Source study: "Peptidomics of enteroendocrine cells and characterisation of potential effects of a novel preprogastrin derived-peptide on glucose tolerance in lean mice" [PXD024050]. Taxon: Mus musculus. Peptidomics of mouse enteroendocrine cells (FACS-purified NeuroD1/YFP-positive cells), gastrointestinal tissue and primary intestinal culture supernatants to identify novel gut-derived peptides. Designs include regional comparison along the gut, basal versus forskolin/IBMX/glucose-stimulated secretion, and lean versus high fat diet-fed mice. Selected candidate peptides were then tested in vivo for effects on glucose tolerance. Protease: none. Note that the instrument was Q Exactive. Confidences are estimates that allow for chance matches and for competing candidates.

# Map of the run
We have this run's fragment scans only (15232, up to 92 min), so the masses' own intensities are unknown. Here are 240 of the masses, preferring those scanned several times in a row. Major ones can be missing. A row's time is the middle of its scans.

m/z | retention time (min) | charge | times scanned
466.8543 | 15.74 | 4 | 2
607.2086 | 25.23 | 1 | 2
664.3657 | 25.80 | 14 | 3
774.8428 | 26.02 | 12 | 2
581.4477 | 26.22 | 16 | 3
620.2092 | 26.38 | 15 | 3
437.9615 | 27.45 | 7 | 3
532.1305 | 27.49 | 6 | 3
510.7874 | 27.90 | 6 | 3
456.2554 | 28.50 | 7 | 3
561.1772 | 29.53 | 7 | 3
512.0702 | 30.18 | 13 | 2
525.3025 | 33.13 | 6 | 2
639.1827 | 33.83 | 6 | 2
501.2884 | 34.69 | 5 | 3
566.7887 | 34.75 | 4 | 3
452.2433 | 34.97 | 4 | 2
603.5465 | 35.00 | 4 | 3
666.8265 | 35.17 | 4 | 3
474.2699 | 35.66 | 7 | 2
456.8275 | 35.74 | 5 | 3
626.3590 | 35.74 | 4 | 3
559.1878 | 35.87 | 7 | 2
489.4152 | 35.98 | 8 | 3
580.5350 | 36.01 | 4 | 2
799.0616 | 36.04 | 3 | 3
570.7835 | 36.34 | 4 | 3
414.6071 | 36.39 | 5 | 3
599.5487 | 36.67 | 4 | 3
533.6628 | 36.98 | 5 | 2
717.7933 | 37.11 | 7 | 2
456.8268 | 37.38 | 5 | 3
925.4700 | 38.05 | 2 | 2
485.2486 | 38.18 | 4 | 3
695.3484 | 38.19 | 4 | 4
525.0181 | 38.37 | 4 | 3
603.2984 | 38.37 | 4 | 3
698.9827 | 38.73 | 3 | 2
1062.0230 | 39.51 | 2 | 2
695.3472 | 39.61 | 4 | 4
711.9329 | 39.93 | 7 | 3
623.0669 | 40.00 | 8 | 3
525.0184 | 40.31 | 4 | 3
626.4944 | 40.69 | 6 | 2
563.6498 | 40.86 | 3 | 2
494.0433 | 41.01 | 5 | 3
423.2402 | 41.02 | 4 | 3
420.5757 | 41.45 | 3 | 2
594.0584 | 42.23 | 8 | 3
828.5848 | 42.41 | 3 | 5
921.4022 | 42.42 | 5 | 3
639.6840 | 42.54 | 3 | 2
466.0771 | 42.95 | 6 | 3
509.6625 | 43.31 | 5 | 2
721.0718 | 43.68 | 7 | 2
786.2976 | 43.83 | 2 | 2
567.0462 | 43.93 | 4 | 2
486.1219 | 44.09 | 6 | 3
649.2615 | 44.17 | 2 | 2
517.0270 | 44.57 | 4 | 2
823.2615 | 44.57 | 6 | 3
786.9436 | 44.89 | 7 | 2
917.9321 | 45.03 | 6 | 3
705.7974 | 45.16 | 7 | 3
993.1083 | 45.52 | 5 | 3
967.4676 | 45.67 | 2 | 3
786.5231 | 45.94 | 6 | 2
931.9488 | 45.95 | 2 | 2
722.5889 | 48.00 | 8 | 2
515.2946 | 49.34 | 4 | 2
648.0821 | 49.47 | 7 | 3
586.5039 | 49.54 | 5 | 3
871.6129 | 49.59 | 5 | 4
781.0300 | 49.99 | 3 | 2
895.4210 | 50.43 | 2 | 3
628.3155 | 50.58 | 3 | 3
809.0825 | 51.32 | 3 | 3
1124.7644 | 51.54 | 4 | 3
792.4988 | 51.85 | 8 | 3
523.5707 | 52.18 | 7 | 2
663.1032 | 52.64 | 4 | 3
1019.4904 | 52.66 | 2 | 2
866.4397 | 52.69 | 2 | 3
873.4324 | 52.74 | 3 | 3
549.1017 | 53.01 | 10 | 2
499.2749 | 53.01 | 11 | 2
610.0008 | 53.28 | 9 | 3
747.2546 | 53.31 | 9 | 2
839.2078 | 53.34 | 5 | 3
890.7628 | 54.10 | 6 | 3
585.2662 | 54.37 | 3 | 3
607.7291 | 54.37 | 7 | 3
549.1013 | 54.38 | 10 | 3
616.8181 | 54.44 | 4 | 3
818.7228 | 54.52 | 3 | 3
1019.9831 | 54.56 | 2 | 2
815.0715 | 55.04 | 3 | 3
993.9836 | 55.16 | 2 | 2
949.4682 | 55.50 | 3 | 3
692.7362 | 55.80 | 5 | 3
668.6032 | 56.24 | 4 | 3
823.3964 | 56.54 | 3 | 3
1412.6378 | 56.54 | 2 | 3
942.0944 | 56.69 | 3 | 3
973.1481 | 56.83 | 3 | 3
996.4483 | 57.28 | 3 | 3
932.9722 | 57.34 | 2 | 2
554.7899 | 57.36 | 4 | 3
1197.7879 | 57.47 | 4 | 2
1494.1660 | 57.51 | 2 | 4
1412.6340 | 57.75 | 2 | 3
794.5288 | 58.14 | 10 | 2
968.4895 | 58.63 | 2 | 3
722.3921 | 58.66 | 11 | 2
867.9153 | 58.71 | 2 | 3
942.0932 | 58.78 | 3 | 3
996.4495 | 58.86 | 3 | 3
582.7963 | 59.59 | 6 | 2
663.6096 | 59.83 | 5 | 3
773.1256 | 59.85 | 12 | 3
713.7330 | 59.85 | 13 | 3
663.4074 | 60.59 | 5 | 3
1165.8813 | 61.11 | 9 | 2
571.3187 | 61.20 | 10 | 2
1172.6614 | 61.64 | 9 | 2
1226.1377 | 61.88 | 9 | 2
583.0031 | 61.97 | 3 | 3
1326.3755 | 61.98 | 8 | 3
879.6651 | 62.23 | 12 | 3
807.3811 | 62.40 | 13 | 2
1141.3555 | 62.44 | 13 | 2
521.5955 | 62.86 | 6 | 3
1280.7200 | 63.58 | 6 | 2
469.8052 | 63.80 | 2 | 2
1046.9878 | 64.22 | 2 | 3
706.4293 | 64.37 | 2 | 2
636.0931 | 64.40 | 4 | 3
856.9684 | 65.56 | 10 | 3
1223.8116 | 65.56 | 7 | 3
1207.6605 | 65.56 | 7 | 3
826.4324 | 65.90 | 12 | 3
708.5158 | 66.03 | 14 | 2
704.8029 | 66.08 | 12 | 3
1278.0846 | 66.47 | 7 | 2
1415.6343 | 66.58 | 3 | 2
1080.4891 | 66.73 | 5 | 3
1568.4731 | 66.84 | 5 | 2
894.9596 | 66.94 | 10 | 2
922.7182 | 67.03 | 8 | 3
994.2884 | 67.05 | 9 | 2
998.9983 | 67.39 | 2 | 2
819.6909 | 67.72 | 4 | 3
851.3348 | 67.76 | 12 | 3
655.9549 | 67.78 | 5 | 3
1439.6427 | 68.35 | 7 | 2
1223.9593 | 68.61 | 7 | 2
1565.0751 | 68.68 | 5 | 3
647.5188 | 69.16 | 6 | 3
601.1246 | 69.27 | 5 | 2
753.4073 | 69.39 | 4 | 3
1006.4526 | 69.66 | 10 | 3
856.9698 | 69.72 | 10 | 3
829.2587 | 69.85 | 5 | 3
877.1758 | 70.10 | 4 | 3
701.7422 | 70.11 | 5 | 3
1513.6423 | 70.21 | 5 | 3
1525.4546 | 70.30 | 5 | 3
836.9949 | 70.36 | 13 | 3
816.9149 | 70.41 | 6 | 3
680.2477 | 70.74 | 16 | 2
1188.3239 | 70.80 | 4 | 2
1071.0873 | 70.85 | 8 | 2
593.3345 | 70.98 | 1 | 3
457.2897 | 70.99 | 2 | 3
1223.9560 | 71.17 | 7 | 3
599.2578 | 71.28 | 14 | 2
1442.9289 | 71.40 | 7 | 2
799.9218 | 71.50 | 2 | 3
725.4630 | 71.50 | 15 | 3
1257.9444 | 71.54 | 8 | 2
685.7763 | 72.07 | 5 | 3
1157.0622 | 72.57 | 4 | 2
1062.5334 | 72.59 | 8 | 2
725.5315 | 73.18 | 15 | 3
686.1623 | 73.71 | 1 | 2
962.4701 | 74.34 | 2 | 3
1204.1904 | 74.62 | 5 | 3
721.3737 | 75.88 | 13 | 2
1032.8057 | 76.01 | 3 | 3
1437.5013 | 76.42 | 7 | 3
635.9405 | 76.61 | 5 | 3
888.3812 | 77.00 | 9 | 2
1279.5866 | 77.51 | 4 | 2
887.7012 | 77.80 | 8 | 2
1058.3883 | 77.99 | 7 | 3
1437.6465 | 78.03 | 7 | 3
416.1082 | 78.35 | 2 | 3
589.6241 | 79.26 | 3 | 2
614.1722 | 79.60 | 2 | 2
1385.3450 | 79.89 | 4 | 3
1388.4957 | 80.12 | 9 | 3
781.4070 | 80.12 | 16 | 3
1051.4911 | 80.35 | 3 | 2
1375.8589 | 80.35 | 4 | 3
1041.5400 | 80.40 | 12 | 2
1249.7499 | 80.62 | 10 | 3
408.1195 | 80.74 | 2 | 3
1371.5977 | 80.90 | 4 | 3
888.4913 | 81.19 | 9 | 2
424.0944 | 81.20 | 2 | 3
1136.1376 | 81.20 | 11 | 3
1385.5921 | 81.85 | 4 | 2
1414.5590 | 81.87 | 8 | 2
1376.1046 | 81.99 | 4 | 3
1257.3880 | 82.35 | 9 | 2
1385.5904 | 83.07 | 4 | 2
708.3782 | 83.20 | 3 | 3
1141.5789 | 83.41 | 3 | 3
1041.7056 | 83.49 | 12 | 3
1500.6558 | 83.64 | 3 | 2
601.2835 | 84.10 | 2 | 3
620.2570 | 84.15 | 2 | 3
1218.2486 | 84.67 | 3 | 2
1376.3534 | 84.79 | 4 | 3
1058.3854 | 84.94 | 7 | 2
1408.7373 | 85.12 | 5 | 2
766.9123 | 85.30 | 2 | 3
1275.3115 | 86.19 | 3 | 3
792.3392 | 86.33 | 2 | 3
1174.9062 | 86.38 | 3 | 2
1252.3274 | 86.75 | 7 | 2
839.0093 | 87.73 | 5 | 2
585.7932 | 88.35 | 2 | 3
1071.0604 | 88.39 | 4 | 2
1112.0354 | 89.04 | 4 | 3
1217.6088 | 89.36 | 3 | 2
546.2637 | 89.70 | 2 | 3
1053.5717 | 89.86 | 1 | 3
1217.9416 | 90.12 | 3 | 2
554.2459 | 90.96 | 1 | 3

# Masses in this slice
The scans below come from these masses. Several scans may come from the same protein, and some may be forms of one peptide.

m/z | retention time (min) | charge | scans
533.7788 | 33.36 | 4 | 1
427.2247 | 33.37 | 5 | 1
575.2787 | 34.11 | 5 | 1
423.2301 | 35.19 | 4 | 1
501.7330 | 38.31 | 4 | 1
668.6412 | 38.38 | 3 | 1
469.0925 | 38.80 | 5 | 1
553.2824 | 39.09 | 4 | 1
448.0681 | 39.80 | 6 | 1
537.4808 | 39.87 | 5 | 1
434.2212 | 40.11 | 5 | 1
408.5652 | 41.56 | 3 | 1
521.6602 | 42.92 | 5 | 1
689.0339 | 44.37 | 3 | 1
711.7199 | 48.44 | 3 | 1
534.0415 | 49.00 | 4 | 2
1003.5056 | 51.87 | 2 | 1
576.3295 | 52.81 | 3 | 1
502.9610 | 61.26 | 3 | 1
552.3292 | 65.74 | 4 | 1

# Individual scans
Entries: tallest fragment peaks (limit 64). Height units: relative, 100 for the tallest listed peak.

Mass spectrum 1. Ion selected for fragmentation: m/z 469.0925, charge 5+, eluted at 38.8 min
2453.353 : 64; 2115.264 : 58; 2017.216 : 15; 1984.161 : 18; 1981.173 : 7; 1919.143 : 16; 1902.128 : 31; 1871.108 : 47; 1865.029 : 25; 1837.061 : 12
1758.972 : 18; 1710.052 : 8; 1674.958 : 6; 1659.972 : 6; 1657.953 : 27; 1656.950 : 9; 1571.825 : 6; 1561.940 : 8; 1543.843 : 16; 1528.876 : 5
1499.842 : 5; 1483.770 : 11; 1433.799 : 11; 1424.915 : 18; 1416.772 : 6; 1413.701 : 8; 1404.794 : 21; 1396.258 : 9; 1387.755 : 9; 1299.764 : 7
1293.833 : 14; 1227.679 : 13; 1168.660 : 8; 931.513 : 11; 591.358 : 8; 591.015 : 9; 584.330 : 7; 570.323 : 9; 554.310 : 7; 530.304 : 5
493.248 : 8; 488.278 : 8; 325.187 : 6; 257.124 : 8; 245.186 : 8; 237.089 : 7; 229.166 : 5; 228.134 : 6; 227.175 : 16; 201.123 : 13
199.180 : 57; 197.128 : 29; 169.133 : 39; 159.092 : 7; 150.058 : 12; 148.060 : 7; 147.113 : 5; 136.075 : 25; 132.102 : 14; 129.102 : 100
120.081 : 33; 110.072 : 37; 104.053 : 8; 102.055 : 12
Likeliest peptide: LIPVQTQHPIRKGLHHKILL 90%
From: Glucose-6-phosphate isomerase (Gpi, P06745)
Assignments:
132.10 → y1
245.19 → y2
1424.92 → y12
1919.14 → y16
2115.26 → y18
227.18 → b2
1984.16 → b17
1902.13 → y16-NH3
199.18 → a2
325.19 → PVQ internal
110.07 → immonium H

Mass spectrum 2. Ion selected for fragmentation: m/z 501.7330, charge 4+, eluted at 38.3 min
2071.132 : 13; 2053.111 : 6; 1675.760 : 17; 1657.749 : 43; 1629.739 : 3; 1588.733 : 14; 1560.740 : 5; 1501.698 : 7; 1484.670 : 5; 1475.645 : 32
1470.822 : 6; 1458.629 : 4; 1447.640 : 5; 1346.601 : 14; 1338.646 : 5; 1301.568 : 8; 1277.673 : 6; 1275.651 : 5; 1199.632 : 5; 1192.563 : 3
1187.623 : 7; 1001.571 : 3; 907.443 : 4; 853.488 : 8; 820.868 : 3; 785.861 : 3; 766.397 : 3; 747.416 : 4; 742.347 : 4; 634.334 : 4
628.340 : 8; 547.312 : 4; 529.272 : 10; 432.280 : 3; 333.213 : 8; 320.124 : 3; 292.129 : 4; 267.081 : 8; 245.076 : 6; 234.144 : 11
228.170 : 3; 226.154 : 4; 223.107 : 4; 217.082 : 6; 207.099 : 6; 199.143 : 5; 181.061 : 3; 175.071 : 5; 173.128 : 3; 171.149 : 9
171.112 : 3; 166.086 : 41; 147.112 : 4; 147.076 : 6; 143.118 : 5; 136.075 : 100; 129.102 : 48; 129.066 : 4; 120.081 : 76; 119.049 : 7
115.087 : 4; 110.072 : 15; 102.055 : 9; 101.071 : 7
Likeliest peptide: SSYQTNKERHDELSYF 90%
From: Cystatin-B (Cstb, Q62426)
Assignments:
166.09 → y1
175.07 → b2
1346.60 → b11
1475.65 → b12
1588.73 → b13
1675.76 → b14
320.12 → b3-H2O
1458.63 → b12-NH3
785.86 → b13-H2O^2
1657.75 → b14-H2O
147.08 → a2
1560.74 → a13
217.08 → DE-CO internal
245.08 → DE internal
292.13 → YQ internal
101.07 → immonium Q
102.06 → immonium E
110.07 → immonium H
120.08 → immonium F
136.08 → immonium Y

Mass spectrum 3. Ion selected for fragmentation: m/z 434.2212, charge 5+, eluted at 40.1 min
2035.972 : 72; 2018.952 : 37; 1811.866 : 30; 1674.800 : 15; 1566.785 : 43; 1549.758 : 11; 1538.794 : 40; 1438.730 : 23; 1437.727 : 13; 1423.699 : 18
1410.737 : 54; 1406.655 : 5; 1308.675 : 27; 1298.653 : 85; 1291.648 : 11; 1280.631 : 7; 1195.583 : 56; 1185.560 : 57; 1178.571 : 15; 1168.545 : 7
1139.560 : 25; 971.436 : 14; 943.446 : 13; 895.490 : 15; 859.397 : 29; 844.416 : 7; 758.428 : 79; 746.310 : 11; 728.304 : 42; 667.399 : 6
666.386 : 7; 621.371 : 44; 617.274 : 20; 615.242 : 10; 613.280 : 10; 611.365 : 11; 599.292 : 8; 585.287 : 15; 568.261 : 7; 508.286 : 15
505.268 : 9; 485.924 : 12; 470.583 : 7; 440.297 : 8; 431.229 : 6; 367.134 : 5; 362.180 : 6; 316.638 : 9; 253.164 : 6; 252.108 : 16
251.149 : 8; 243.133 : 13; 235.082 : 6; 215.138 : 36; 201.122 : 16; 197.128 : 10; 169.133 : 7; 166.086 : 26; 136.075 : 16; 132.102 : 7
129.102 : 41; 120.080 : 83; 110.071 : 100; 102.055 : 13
Likeliest peptide: IELHNHDLGENHHLRVSF 99%
From: Polypyrimidine tract-binding protein 3 (Ptbp3, Q8BHD7) (or a close relative)
Assignments:
166.09 → y1
508.29 → y4
621.37 → y5
758.43 → y6
895.49 → y7
505.27 → y8^2
1195.58 → y10
1308.68 → y11
1423.70 → y12
1674.80 → y14
1811.87 → y15
243.13 → b2
859.40 → b7
1178.57 → y10-NH3
1291.65 → y11-NH3
2035.97 → y17-H2O
215.14 → a2
251.15 → LH internal
252.11 → HN internal
367.13 → NHD internal
102.06 → immonium E
110.07 → immonium H
120.08 → immonium F

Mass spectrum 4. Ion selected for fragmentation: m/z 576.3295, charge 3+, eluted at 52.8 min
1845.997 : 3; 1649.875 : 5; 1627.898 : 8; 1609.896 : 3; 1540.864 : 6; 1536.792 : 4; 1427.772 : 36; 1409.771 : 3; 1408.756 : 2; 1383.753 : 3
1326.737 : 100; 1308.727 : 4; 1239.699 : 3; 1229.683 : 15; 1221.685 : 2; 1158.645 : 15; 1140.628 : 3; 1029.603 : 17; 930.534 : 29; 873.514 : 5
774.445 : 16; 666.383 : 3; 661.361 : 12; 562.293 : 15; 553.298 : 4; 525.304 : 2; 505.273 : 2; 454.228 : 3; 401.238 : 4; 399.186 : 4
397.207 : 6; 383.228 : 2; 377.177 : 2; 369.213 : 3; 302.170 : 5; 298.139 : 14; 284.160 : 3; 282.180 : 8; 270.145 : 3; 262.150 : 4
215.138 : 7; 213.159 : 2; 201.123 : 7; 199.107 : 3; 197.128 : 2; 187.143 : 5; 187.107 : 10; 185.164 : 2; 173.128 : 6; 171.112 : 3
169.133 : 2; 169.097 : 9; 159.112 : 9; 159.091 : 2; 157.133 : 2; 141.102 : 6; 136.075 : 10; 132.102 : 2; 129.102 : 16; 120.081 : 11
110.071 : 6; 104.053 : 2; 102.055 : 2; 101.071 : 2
Likeliest peptide: VSITPAEVGVLVGKDRS 99%
From: Profilin-1 (Pfn1, P62962)
Assignments:
262.15 → y2
377.18 → y3
505.27 → y4
562.29 → y5
661.36 → y6
774.45 → y7
873.51 → y8
930.53 → y9
1029.60 → y10
1158.65 → y11
1229.68 → y12
1326.74 → y13
1427.77 → y14
1540.86 → y15
1627.90 → y16
187.11 → b2
401.24 → b4
1140.63 → y11-H2O
1308.73 → y13-H2O
1409.77 → y14-H2O
1609.90 → y16-H2O
169.10 → b2-H2O
282.18 → b3-H2O
383.23 → b4-H2O
159.11 → a2
171.11 → TP-CO internal
173.13 → SI-CO internal
185.16 → VL-CO internal
187.14 → IT-CO internal
197.13 → IT-H2O internal
199.11 → TP internal
201.12 → SI internal
213.16 → VL internal
215.14 → IT internal
270.15 → TPA internal
284.16 → SIT-H2O internal
298.14 → PAE internal
302.17 → SIT internal
397.21 → PAEV internal
399.19 → TPAE internal
454.23 → PAEVG internal
553.30 → PAEVGV internal
102.06 → immonium E

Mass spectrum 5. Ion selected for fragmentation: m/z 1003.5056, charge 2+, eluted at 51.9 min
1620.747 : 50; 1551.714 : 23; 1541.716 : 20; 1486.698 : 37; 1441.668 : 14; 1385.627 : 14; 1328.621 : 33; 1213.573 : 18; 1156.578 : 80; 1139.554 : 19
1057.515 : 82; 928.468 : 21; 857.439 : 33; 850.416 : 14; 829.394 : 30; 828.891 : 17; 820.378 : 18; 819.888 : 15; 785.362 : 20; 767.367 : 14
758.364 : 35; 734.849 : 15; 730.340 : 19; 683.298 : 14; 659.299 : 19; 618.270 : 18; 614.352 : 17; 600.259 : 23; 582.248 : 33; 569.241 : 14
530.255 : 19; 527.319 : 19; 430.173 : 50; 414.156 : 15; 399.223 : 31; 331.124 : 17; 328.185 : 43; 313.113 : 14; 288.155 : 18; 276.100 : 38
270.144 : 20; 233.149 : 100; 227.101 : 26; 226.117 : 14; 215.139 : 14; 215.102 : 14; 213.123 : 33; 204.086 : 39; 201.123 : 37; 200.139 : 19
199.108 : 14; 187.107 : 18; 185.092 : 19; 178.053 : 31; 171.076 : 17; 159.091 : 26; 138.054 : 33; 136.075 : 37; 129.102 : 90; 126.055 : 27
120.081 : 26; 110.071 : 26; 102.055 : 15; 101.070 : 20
Likeliest peptide: VDIAKSQDAEVGDGTTSVTL 90%
From: T-complex protein 1 subunit eta (Cct7, P80313)
Assignments:
233.15 → y2
850.42 → y9
215.10 → b2
328.19 → b3
399.22 → b4
527.32 → b5
614.35 → b6
857.44 → b8
928.47 → b9
1057.52 → b10
1156.58 → b11
1328.62 → b13
1486.70 → b15
215.14 → y2-H2O
1139.55 → b11-NH3
734.85 → b15-H2O^2
785.36 → b16-H2O^2
828.89 → b17-H2O^2
829.39 → b17-NH3^2
187.11 → a2
270.14 → TSV-H2O internal
288.16 → TSV internal
313.11 → SQD-H2O internal
331.12 → SQD internal
101.07 → immonium Q
102.06 → immonium E

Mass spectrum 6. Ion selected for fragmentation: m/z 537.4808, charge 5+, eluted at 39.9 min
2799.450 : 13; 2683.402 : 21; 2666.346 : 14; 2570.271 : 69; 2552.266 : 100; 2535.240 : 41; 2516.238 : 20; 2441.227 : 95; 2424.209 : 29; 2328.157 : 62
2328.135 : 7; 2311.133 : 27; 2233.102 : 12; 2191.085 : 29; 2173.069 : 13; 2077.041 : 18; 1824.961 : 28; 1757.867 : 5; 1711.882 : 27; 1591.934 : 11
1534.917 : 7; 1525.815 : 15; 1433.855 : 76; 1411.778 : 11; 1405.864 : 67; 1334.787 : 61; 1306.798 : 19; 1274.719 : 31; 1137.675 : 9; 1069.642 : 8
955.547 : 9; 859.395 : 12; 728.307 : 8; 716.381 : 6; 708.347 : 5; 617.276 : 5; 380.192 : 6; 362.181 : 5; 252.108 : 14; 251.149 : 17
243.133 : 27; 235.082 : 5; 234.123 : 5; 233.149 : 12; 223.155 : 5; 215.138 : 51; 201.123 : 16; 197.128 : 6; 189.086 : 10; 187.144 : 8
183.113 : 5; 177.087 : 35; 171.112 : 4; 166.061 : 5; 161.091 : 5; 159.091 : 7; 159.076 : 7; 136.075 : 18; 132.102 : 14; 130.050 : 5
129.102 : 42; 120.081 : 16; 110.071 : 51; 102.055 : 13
Relative to scan 3, the neutral mass is about 516.30 Da heavier. Recurring here: that scan's b2 and b7. Shifted by that mass: that scan's y6 to 1274.72 (y11 here), y7 to 1411.78 (y12 here), y10 to 1711.88 (y15 here), y11 to 1824.96 (y16 here), y14 to 2191.09 (y19 here).
Likeliest peptide: IELHNHDLGENHHLRVSFSKSTI 99%
From: Polypyrimidine tract-binding protein 3 (Ptbp3, Q8BHD7) (or a close relative)
Assignments:
132.10 → y1
233.15 → y2
1274.72 → y11
1411.78 → y12
1525.82 → y13
1711.88 → y15
1824.96 → y16
2077.04 → y18
2191.09 → y19
2328.16 → y20
2441.23 → y21
2570.27 → y22
243.13 → b2
859.40 → b7
2552.27 → b22
2173.07 → y19-H2O
2311.13 → y20-NH3
2424.21 → y21-NH3
2535.24 → b22-NH3
215.14 → a2
161.09 → ST-CO internal
171.11 → LG internal
189.09 → ST internal
223.16 → LH-CO internal
251.15 → LH internal
252.11 → HN internal
362.18 → ELH-H2O internal
380.19 → ELH internal
102.06 → immonium E
110.07 → immonium H
120.08 → immonium F

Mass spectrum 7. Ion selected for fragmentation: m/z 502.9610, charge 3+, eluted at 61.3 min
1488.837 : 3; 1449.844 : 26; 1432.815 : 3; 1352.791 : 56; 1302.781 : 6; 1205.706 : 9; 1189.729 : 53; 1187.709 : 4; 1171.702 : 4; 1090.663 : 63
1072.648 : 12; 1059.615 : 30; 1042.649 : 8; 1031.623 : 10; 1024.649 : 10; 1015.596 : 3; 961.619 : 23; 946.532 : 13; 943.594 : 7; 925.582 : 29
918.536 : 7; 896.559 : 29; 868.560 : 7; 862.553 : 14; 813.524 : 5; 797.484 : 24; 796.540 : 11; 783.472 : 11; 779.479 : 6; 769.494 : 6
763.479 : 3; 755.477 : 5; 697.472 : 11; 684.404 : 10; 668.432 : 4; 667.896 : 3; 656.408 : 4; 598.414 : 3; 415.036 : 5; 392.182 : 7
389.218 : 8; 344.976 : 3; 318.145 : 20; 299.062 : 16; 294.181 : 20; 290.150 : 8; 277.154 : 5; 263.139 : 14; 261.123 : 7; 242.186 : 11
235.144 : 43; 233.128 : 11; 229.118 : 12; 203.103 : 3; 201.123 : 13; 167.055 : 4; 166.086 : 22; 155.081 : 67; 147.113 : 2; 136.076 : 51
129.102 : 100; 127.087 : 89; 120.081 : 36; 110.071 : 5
Likeliest peptide: GPYVEVVRTVLKF 99%
From: Glutathione S-transferase A4 (Gsta4, P24472)
Assignments:
166.09 → y1
294.18 → y2
763.48 → y6
862.55 → y7
961.62 → y8
1090.66 → y9
1189.73 → y10
1352.79 → y11
1449.84 → y12
155.08 → b2
318.15 → b3
277.15 → y2-NH3
1072.65 → y9-H2O
667.90 → y11-H2O^2
1432.82 → y12-NH3
127.09 → a2
290.15 → a3
201.12 → TV internal
229.12 → VE internal
233.13 → PY-CO internal
235.14 → YV-CO internal
242.19 → LK internal
261.12 → PY internal
263.14 → YV internal
392.18 → YVE internal
120.08 → immonium F
136.08 → immonium Y

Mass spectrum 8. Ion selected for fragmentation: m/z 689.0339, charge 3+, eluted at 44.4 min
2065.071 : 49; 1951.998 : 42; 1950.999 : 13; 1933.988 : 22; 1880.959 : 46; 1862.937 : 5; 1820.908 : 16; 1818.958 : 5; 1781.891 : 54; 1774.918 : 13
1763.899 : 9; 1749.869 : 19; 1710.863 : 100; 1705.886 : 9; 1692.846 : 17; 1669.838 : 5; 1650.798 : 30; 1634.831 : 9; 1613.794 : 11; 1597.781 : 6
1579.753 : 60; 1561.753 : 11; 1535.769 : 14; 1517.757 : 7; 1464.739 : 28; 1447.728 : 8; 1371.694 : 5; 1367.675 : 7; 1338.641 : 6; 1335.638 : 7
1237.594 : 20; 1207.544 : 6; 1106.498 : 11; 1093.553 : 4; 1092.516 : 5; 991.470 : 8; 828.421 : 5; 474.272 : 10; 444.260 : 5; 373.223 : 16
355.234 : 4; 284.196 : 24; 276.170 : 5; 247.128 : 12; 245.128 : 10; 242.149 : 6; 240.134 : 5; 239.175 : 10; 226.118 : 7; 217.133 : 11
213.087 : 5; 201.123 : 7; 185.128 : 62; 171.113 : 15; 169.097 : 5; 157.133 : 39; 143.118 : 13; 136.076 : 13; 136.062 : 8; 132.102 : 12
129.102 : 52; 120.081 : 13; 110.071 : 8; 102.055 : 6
Likeliest peptide: IAVAPFKTPKEKEESYDL 99%
From: Glutathione S-transferase A4 (Gsta4, P24472)
Assignments:
132.10 → y1
247.13 → y2
1237.59 → y10
1338.64 → y11
1613.79 → y13
1710.86 → y14
1781.89 → y15
1880.96 → y16
1952.00 → y17
185.13 → b2
284.20 → b3
355.23 → b4
1818.96 → b16
1933.99 → b17
1692.85 → y14-H2O
1862.94 → y16-H2O
157.13 → a2
2065.07 → prec
143.12 → AV-CO internal
169.10 → AP internal
171.11 → AV internal
217.13 → PF-CO internal
242.15 → AVA internal
245.13 → PF internal
276.17 → FK internal
373.22 → PFK internal
444.26 → APFK internal
474.27 → PFKT internal
102.06 → immonium E
120.08 → immonium F
136.08 → immonium Y

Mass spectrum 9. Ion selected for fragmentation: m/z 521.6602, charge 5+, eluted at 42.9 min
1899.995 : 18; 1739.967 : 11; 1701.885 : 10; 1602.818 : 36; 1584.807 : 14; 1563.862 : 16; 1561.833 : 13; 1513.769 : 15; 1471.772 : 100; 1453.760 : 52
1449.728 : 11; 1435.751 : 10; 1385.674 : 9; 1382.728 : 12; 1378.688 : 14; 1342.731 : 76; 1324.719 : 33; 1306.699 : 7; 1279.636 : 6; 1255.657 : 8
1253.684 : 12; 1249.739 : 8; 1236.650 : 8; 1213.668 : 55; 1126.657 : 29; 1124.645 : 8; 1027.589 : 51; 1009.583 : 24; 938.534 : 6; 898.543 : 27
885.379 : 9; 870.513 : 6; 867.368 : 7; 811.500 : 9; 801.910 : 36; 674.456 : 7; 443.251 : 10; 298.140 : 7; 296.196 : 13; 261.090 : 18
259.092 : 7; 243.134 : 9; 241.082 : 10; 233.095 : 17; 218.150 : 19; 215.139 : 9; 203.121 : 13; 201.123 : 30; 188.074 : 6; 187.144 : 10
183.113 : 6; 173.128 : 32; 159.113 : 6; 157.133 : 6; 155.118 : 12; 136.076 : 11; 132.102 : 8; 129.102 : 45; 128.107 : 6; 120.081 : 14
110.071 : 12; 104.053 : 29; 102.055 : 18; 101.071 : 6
Likeliest peptide: VTIEEDDTVMEESVESHSKKIKA 99%
From: N-acetylneuraminate-9-phosphate synthase (Nans, Q99J77)
Assignments:
218.15 → y2
674.46 → y6
898.54 → y8
1027.59 → y9
1126.66 → y10
1342.73 → y12
1471.77 → y13
1602.82 → y14
801.91 → y14^2
1701.89 → y15
201.12 → b2
443.25 → b4
1009.58 → y9-H2O
1324.72 → y12-H2O
1453.76 → y13-H2O
1584.81 → y14-H2O
183.11 → b2-H2O
296.20 → b3-H2O
885.38 → b8-H2O
173.13 → a2
187.14 → TI-CO internal
215.14 → TI internal
233.10 → ME-CO internal
241.08 → EE-H2O internal
243.13 → IE internal
259.09 → EE internal
261.09 → ME internal
102.06 → immonium E
104.05 → immonium M
110.07 → immonium H

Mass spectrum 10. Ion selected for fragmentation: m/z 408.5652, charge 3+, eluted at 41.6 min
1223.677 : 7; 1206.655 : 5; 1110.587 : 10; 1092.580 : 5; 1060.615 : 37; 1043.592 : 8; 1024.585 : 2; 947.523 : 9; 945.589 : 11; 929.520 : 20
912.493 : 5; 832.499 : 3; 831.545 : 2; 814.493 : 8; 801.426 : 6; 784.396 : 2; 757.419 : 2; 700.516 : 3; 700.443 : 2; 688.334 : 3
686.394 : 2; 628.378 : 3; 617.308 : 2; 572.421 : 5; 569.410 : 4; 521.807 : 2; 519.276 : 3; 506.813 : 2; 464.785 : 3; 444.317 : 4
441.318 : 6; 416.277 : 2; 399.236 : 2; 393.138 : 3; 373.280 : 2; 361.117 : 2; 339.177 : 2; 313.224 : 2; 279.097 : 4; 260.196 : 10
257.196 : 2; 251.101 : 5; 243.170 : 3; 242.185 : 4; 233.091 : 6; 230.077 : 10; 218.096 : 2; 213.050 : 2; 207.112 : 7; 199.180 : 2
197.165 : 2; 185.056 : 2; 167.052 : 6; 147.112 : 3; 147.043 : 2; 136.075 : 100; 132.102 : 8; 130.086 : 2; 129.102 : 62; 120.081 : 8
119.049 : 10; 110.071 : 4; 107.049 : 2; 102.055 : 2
Likeliest peptide: YDNMKKALKL 99%
From: Anterior gradient protein 2 homolog (Agr2, O88312)
Assignments:
132.10 → y1
260.20 → y2
373.28 → y3
444.32 → y4
831.55 → y7
416.28 → y7^2
945.59 → y8
1060.62 → y9
279.10 → b2
393.14 → b3
1092.58 → b9
242.19 → y2-H2O
243.17 → y2-NH3
464.79 → y8-NH3^2
1043.59 → y9-NH3
521.81 → y9-H2O^2
251.10 → a2
1223.68 → prec
230.08 → DN internal
257.20 → KK internal
313.22 → KAL internal
361.12 → DNM internal
441.32 → KKAL internal
136.08 → immonium Y

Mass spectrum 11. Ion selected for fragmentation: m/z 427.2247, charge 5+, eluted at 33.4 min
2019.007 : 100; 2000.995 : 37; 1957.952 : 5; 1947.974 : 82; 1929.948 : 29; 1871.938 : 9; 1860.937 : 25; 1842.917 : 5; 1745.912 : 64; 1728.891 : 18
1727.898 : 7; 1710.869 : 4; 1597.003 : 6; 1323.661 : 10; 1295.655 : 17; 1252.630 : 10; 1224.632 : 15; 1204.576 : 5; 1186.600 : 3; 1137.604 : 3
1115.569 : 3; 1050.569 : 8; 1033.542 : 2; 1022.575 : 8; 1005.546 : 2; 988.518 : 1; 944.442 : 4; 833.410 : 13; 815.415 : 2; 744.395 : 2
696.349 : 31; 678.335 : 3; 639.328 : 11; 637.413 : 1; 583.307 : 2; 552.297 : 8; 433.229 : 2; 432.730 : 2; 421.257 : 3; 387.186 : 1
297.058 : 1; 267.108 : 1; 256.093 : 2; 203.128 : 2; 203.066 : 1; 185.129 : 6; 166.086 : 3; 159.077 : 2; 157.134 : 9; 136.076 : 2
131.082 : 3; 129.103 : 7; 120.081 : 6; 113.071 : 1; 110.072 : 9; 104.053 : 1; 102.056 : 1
Likeliest peptide: LASDKREKIEEHGSMRVF 99%
From: Major urinary protein 4 (Mup4, P11590)
Assignments:
166.09 → y1
421.26 → y3
552.30 → y4
639.33 → y5
696.35 → y6
833.41 → y7
1204.58 → y10
1745.91 → y14
1860.94 → y15
1947.97 → y16
2019.01 → y17
185.13 → b2
387.19 → b4
678.34 → y6-H2O
944.44 → y8-H2O
1727.90 → y14-H2O
1728.89 → y14-NH3
1842.92 → y15-H2O
1929.95 → y16-H2O
2001.00 → y17-H2O
157.13 → a2
131.08 → AS-CO internal
159.08 → AS internal
203.07 → SD internal
267.11 → EH internal
102.06 → immonium E
104.05 → immonium M
110.07 → immonium H
120.08 → immonium F

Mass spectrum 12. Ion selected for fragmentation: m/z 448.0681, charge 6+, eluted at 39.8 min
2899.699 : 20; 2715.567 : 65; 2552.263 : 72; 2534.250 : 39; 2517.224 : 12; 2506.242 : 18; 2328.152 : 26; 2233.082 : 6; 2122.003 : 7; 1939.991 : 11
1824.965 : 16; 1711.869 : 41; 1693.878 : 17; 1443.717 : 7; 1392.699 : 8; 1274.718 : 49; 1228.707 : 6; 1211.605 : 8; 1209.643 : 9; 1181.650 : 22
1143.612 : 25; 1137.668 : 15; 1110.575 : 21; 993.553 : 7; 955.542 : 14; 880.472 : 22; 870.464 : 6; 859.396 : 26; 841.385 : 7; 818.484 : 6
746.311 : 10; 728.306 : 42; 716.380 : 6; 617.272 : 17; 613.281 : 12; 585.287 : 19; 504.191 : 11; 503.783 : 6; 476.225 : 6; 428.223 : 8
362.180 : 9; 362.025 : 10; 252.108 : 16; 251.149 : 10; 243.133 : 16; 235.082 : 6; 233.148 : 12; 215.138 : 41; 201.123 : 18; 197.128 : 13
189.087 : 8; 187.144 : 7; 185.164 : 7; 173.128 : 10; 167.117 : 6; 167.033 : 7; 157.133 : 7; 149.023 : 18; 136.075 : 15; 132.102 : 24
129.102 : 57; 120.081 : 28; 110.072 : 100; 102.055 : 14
Same neutral mass as scan 6, in a different charge state and at about the same time. Shared peaks include that scan's b7, b22, y1, y2, y11, y15, y16 and y20.
Likeliest peptide: IELHNHDLGENHHLRVSFSKSTI 90%
From: Polypyrimidine tract-binding protein 3 (Ptbp3, Q8BHD7) (or a close relative)
Assignments:
132.10 → y1
233.15 → y2
1137.67 → y10
1274.72 → y11
1711.87 → y15
1824.97 → y16
1939.99 → y17
2328.15 → y20
243.13 → b2
859.40 → b7
2552.26 → b22
503.78 → y9-H2O^2
1693.88 → y15-H2O
841.39 → b7-H2O
2534.25 → b22-H2O
215.14 → a2
189.09 → ST internal
251.15 → LH internal
252.11 → HN internal
504.19 → HNHD internal
102.06 → immonium E
110.07 → immonium H
120.08 → immonium F

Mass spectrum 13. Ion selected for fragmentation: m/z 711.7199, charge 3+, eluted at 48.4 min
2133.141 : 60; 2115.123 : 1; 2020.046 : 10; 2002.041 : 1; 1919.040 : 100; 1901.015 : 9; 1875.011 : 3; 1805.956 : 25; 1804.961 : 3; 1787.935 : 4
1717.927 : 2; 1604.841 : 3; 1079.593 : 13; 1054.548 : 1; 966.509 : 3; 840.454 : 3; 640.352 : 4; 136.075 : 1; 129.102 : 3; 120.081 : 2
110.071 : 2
Likeliest peptide: VDPSLTVRADITGRYSNRL 60%
From: Anterior gradient protein 2 homolog (Agr2, O88312) (or a close relative), if the peptide is right
Assignments:
966.51 → y8
1079.59 → y9
1919.04 → y17
640.35 → y17^3
1054.55 → b10
2002.04 → b18
1604.84 → y14-NH3
1717.93 → y15-NH3
1804.96 → y16-NH3
1901.02 → y17-H2O
2133.14 → prec
136.08 → immonium Y

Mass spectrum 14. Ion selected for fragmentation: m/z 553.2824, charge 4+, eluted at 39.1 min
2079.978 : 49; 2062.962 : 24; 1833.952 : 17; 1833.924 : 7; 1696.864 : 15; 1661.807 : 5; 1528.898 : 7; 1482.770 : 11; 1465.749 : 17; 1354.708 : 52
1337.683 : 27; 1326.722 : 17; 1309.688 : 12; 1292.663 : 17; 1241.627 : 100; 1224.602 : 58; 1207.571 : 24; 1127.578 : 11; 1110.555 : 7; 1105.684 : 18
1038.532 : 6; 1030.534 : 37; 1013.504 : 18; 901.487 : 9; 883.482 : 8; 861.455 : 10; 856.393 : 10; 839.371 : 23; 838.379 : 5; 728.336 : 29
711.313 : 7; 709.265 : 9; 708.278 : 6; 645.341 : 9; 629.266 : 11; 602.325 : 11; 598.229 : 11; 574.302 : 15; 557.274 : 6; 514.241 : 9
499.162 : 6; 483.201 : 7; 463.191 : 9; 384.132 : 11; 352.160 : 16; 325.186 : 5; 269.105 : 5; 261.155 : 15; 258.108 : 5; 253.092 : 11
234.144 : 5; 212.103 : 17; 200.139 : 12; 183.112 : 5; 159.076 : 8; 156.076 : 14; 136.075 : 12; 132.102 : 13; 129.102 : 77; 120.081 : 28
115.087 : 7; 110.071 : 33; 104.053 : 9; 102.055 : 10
Likeliest peptide: KAKMDAKQEPNLQVDHMNL 99%
From: Nucleobindin-1 (Nucb1, Q02819)
Assignments:
132.10 → y1
514.24 → y4
629.27 → y5
728.34 → y6
856.39 → y7
200.14 → b2
574.30 → b5
645.34 → b6
901.49 → b8
1030.53 → b9
1127.58 → b10
1241.63 → b11
1354.71 → b12
1482.77 → b13
1696.86 → b15
1833.92 → b16
711.31 → y6-NH3
838.38 → y7-H2O
839.37 → y7-NH3
183.11 → b2-NH3
557.27 → b5-NH3
883.48 → b8-H2O
1013.50 → b9-NH3
1110.56 → b10-NH3
1224.60 → b11-NH3
1337.68 → b12-NH3
1465.75 → b13-NH3
1326.72 → a12
212.10 → PN internal
253.09 → DH internal
258.11 → QE internal
269.11 → HM internal
325.19 → PNL internal
352.16 → VDH internal
384.13 → DHM internal
483.20 → VDHM internal
102.06 → immonium E
104.05 → immonium M
110.07 → immonium H

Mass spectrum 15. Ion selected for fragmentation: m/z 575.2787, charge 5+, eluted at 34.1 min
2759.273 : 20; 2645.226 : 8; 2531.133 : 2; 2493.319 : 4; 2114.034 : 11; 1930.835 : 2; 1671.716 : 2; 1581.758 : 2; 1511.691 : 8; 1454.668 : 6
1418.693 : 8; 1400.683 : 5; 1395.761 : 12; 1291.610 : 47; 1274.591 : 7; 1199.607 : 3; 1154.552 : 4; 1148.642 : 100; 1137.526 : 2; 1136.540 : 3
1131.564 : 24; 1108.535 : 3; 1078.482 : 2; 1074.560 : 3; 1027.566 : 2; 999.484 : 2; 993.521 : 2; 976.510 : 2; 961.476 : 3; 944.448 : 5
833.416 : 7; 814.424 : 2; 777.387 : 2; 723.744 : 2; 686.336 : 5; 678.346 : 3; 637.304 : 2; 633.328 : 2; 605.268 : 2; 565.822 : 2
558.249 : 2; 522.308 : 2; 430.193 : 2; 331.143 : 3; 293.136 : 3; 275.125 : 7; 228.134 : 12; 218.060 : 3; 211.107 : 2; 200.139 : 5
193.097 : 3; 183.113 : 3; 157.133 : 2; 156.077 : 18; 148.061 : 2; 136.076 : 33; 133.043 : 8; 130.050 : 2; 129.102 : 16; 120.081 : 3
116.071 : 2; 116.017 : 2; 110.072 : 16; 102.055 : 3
Likeliest peptide: INLDKETKTGTC[+57.0215]GYC[+57.0215]GLQFKQHHH 99%
From: NADH dehydrogenase [ubiquinone] iron-sulfur protein 6, mitochondrial (Ndufs6, P52503)
Assignments:
156.08 → y1
293.14 → y2
430.19 → y3
558.25 → y4
686.34 → y5
833.42 → y6
961.48 → y7
1074.56 → y8
1131.56 → y9
1291.61 → y10
1454.67 → y11
1511.69 → y12
1671.72 → y13
1930.84 → y16
2645.23 → y22
2759.27 → y23
228.13 → b2
814.42 → b7
1418.69 → b13
1581.76 → b14
275.13 → y2-H2O
944.45 → y7-NH3
1274.59 → y10-NH3
211.11 → b2-NH3
1400.68 → b13-H2O
200.14 → a2
218.06 → C[+57.0215]G internal
331.14 → C[+57.0215]GL internal
102.06 → immonium E
110.07 → immonium H
120.08 → immonium F
133.04 → immonium C(cam)
136.08 → immonium Y

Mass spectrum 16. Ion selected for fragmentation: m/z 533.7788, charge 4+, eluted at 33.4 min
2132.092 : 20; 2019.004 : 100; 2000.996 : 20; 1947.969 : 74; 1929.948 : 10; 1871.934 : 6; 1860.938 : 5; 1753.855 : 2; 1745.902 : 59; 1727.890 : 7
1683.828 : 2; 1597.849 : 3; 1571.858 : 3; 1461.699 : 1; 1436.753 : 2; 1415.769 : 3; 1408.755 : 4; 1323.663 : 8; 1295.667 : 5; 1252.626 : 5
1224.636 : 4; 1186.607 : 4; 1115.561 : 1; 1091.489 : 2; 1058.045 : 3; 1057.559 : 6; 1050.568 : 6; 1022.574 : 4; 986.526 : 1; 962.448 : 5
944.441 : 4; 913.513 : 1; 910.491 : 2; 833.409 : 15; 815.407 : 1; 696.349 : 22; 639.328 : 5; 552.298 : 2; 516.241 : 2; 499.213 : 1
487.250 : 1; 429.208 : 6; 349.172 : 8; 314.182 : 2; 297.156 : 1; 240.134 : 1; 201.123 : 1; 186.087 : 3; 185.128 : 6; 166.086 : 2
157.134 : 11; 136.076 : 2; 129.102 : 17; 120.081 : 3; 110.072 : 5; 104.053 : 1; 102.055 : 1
Same neutral mass as scan 11, at another charge and at about the same time. Recurring here: scan 11's y4, y5, y6, y7, y14, y15, y16 and y17.
Likeliest peptide: LASDKREKIEEHGSMRVF 99%
From: Major urinary protein 4 (Mup4, P11590)
Assignments:
166.09 → y1
552.30 → y4
639.33 → y5
696.35 → y6
833.41 → y7
962.45 → y8
1091.49 → y9
1745.90 → y14
1860.94 → y15
1947.97 → y16
2019.00 → y17
185.13 → b2
1436.75 → b12
944.44 → y8-H2O
1727.89 → y14-H2O
1929.95 → y16-H2O
2001.00 → y17-H2O
157.13 → a2
1408.76 → a12
2132.09 → prec
102.06 → immonium E
104.05 → immonium M
110.07 → immonium H
120.08 → immonium F

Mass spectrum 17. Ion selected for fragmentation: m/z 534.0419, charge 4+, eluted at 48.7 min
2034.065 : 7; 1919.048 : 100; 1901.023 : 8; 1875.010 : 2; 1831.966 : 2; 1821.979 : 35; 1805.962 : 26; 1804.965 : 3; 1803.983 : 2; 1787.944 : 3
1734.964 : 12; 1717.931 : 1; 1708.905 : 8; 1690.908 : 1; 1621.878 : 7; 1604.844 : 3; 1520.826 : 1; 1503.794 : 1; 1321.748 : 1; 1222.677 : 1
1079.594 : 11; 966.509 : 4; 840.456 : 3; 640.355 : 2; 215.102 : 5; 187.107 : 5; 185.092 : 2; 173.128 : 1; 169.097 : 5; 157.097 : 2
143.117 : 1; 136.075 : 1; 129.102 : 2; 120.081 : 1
Likeliest peptide: VDPSLTVRADITGRYSNRL 90%
From: Anterior gradient protein 2 homolog (Agr2, O88312) (or a close relative)
Assignments:
966.51 → y8
1079.59 → y9
1520.83 → y13
1621.88 → y14
1734.96 → y15
1821.98 → y16
1919.05 → y17
640.36 → y17^3
2034.07 → y18
215.10 → b2
1503.79 → y13-NH3
1604.84 → y14-NH3
1717.93 → y15-NH3
1803.98 → y16-H2O
1804.97 → y16-NH3
1901.02 → y17-H2O
187.11 → a2
157.10 → PS-CO internal
185.09 → PS internal
136.08 → immonium Y

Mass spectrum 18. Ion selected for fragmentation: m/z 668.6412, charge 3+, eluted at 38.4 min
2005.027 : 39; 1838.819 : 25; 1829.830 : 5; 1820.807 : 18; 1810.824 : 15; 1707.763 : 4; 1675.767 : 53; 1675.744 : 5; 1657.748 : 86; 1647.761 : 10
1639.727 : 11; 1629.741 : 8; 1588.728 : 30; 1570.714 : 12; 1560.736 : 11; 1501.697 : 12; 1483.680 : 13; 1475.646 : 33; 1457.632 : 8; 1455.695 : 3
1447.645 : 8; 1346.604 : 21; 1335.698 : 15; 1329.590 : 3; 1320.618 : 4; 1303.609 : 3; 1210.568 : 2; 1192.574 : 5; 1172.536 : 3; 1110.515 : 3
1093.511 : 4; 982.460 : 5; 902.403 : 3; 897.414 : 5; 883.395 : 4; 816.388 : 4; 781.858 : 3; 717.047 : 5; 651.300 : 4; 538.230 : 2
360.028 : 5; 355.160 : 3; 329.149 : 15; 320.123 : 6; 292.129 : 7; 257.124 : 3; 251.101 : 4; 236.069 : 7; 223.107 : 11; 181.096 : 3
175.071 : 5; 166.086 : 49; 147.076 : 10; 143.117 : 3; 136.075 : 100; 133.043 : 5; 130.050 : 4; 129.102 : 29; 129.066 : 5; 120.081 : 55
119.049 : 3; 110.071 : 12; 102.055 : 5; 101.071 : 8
The same neutral mass as scan 2, in a different charge state and at about the same time. Recurring here: that scan's b2, b11, b12, b13, b14 and y1.
Likeliest peptide: SSYQTNKERHDELSYF 90%
From: Cystatin-B (Cstb, Q62426)
Assignments:
166.09 → y1
329.15 → y2
1829.83 → y14
175.07 → b2
1346.60 → b11
1475.65 → b12
1588.73 → b13
1675.77 → b14
1838.82 → b15
320.12 → b3-H2O
1457.63 → b12-H2O
1570.71 → b13-H2O
1657.75 → b14-H2O
1820.81 → b15-H2O
147.08 → a2
1447.65 → a12
1560.74 → a13
1647.76 → a14
1810.82 → a15
223.11 → SY-CO internal
251.10 → SY internal
292.13 → YQ internal
101.07 → immonium Q
102.06 → immonium E
110.07 → immonium H
120.08 → immonium F
136.08 → immonium Y

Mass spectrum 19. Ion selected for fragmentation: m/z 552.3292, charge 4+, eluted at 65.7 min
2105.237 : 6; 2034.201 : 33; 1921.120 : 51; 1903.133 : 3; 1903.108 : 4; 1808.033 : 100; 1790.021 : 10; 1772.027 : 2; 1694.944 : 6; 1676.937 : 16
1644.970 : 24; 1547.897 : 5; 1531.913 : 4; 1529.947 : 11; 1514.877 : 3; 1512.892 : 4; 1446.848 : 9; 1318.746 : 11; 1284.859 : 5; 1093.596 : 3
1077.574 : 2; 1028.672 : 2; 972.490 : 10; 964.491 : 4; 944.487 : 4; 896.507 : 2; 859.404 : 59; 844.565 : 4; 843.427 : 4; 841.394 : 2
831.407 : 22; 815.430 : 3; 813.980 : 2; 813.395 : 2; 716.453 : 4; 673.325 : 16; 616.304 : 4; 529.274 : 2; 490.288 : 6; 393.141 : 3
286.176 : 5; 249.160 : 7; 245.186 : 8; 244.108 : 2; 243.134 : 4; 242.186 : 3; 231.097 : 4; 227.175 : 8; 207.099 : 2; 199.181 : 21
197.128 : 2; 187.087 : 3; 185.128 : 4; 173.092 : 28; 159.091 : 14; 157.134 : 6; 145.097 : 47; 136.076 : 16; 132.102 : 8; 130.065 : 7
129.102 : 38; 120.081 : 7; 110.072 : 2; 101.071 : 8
Likeliest peptide: TALLYDNMKKALKLLKTEL 99%
From: Anterior gradient protein 2 homolog (Agr2, O88312)
Assignments:
132.10 → y1
490.29 → y4
716.45 → y6
1028.67 → y9
1284.86 → y11
1529.95 → y13
1644.97 → y14
1808.03 → y15
1921.12 → y16
2034.20 → y17
2105.24 → y18
173.09 → b2
286.18 → b3
243.13 → y2-H2O
813.98 → y14-H2O^2
1790.02 → y15-H2O
1903.11 → y16-H2O
145.10 → a2
157.13 → AL-CO internal
185.13 → AL internal
199.18 → LL-CO internal
227.18 → LL internal
231.10 → TE internal
242.19 → LK internal
393.14 → YDN internal
136.08 → immonium Y

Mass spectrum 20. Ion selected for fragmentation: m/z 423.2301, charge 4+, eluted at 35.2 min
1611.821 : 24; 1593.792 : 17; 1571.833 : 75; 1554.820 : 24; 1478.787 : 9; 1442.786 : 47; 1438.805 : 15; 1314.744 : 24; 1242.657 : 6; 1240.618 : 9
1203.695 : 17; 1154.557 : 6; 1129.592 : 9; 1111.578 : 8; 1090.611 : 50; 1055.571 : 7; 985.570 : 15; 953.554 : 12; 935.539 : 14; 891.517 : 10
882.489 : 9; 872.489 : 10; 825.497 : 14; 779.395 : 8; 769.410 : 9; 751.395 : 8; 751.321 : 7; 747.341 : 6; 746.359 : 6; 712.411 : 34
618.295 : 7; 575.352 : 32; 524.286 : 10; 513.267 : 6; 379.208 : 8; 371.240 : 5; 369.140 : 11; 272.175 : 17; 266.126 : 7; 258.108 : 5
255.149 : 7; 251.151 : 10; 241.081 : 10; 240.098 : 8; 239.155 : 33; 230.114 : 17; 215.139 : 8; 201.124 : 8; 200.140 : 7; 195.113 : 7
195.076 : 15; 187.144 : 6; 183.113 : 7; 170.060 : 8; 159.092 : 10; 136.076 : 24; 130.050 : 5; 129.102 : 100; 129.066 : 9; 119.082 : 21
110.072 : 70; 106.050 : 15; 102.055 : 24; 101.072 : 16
Likeliest peptide: TQEQLHQLHSRLIS 99%
From: Dynactin subunit 1 (Dctn1, O08788)
Assignments:
106.05 → y1
575.35 → y5
712.41 → y6
825.50 → y7
953.55 → y8
1090.61 → y9
1203.70 → y10
230.11 → b2
201.12 → y2-H2O
935.54 → y8-H2O
1442.79 → y12-H2O
1571.83 → y13-NH3
240.10 → QE-H2O internal
251.15 → LH internal
258.11 → QE internal
266.13 → HQ internal
379.21 → QLH internal
101.07 → immonium Q
102.06 → immonium E
110.07 → immonium H

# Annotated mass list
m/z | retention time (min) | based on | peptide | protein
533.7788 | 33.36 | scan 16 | LASDKREKIEEHGSMRVF | Mup4
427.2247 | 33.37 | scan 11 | LASDKREKIEEHGSMRVF | Mup4
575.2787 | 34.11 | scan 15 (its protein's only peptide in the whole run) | INLDKETKTGTC[+57.0215]GYC[+57.0215]GLQFKQHHH | Ndufs6 (rests on one peptide)
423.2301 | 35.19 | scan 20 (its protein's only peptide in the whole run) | TQEQLHQLHSRLIS | Dctn1 (rests on one peptide)
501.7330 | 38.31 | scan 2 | SSYQTNKERHDELSYF | Cstb
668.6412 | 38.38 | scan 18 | SSYQTNKERHDELSYF | Cstb
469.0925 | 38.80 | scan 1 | LIPVQTQHPIRKGLHHKILL | Gpi
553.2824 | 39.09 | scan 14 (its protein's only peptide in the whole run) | KAKMDAKQEPNLQVDHMNL | Nucb1 (rests on one peptide)
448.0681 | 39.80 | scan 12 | IELHNHDLGENHHLRVSFSKSTI | Ptbp3 (or a close relative)
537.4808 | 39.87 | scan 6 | IELHNHDLGENHHLRVSFSKSTI | Ptbp3 (or a close relative)
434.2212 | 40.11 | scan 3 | IELHNHDLGENHHLRVSF | Ptbp3 (or a close relative)
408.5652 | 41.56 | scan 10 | YDNMKKALKL | Agr2
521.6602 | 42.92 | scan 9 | VTIEEDDTVMEESVESHSKKIKA | Nans
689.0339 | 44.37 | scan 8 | IAVAPFKTPKEKEESYDL | Gsta4
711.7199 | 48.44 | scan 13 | VDPSLTVRADITGRYSNRL (uncertain) | Agr2 (or a close relative), if the peptide is right
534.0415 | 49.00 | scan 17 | VDPSLTVRADITGRYSNRL | Agr2 (or a close relative)
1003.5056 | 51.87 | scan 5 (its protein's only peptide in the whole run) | VDIAKSQDAEVGDGTTSVTL | Cct7 (rests on one peptide)
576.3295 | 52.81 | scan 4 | VSITPAEVGVLVGKDRS | Pfn1
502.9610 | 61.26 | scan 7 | GPYVEVVRTVLKF | Gsta4
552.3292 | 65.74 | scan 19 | TALLYDNMKKALKLLKTEL | Agr2

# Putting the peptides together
- Scans 3, 6 and 12: 2 peptides of Polypyrimidine tract-binding protein 3 (Ptbp3, Q8BHD7). These scans cover residues 501-523 of its 523 residues. Each could also come from a close relative.
- Scans 7 and 8: 2 peptides of Glutathione S-transferase A4 (Gsta4, P24472). These scans cover residues 106-123 and 210-222 of its 222 residues.
- Scans 10, 17 and 19: 3 peptides of Anterior gradient protein 2 homolog (Agr2, O88312). These scans cover residues 131-149 and 157-175 of its 175 residues. 1 of the peptides could also come from a close relative. Scan 13 may belong here too.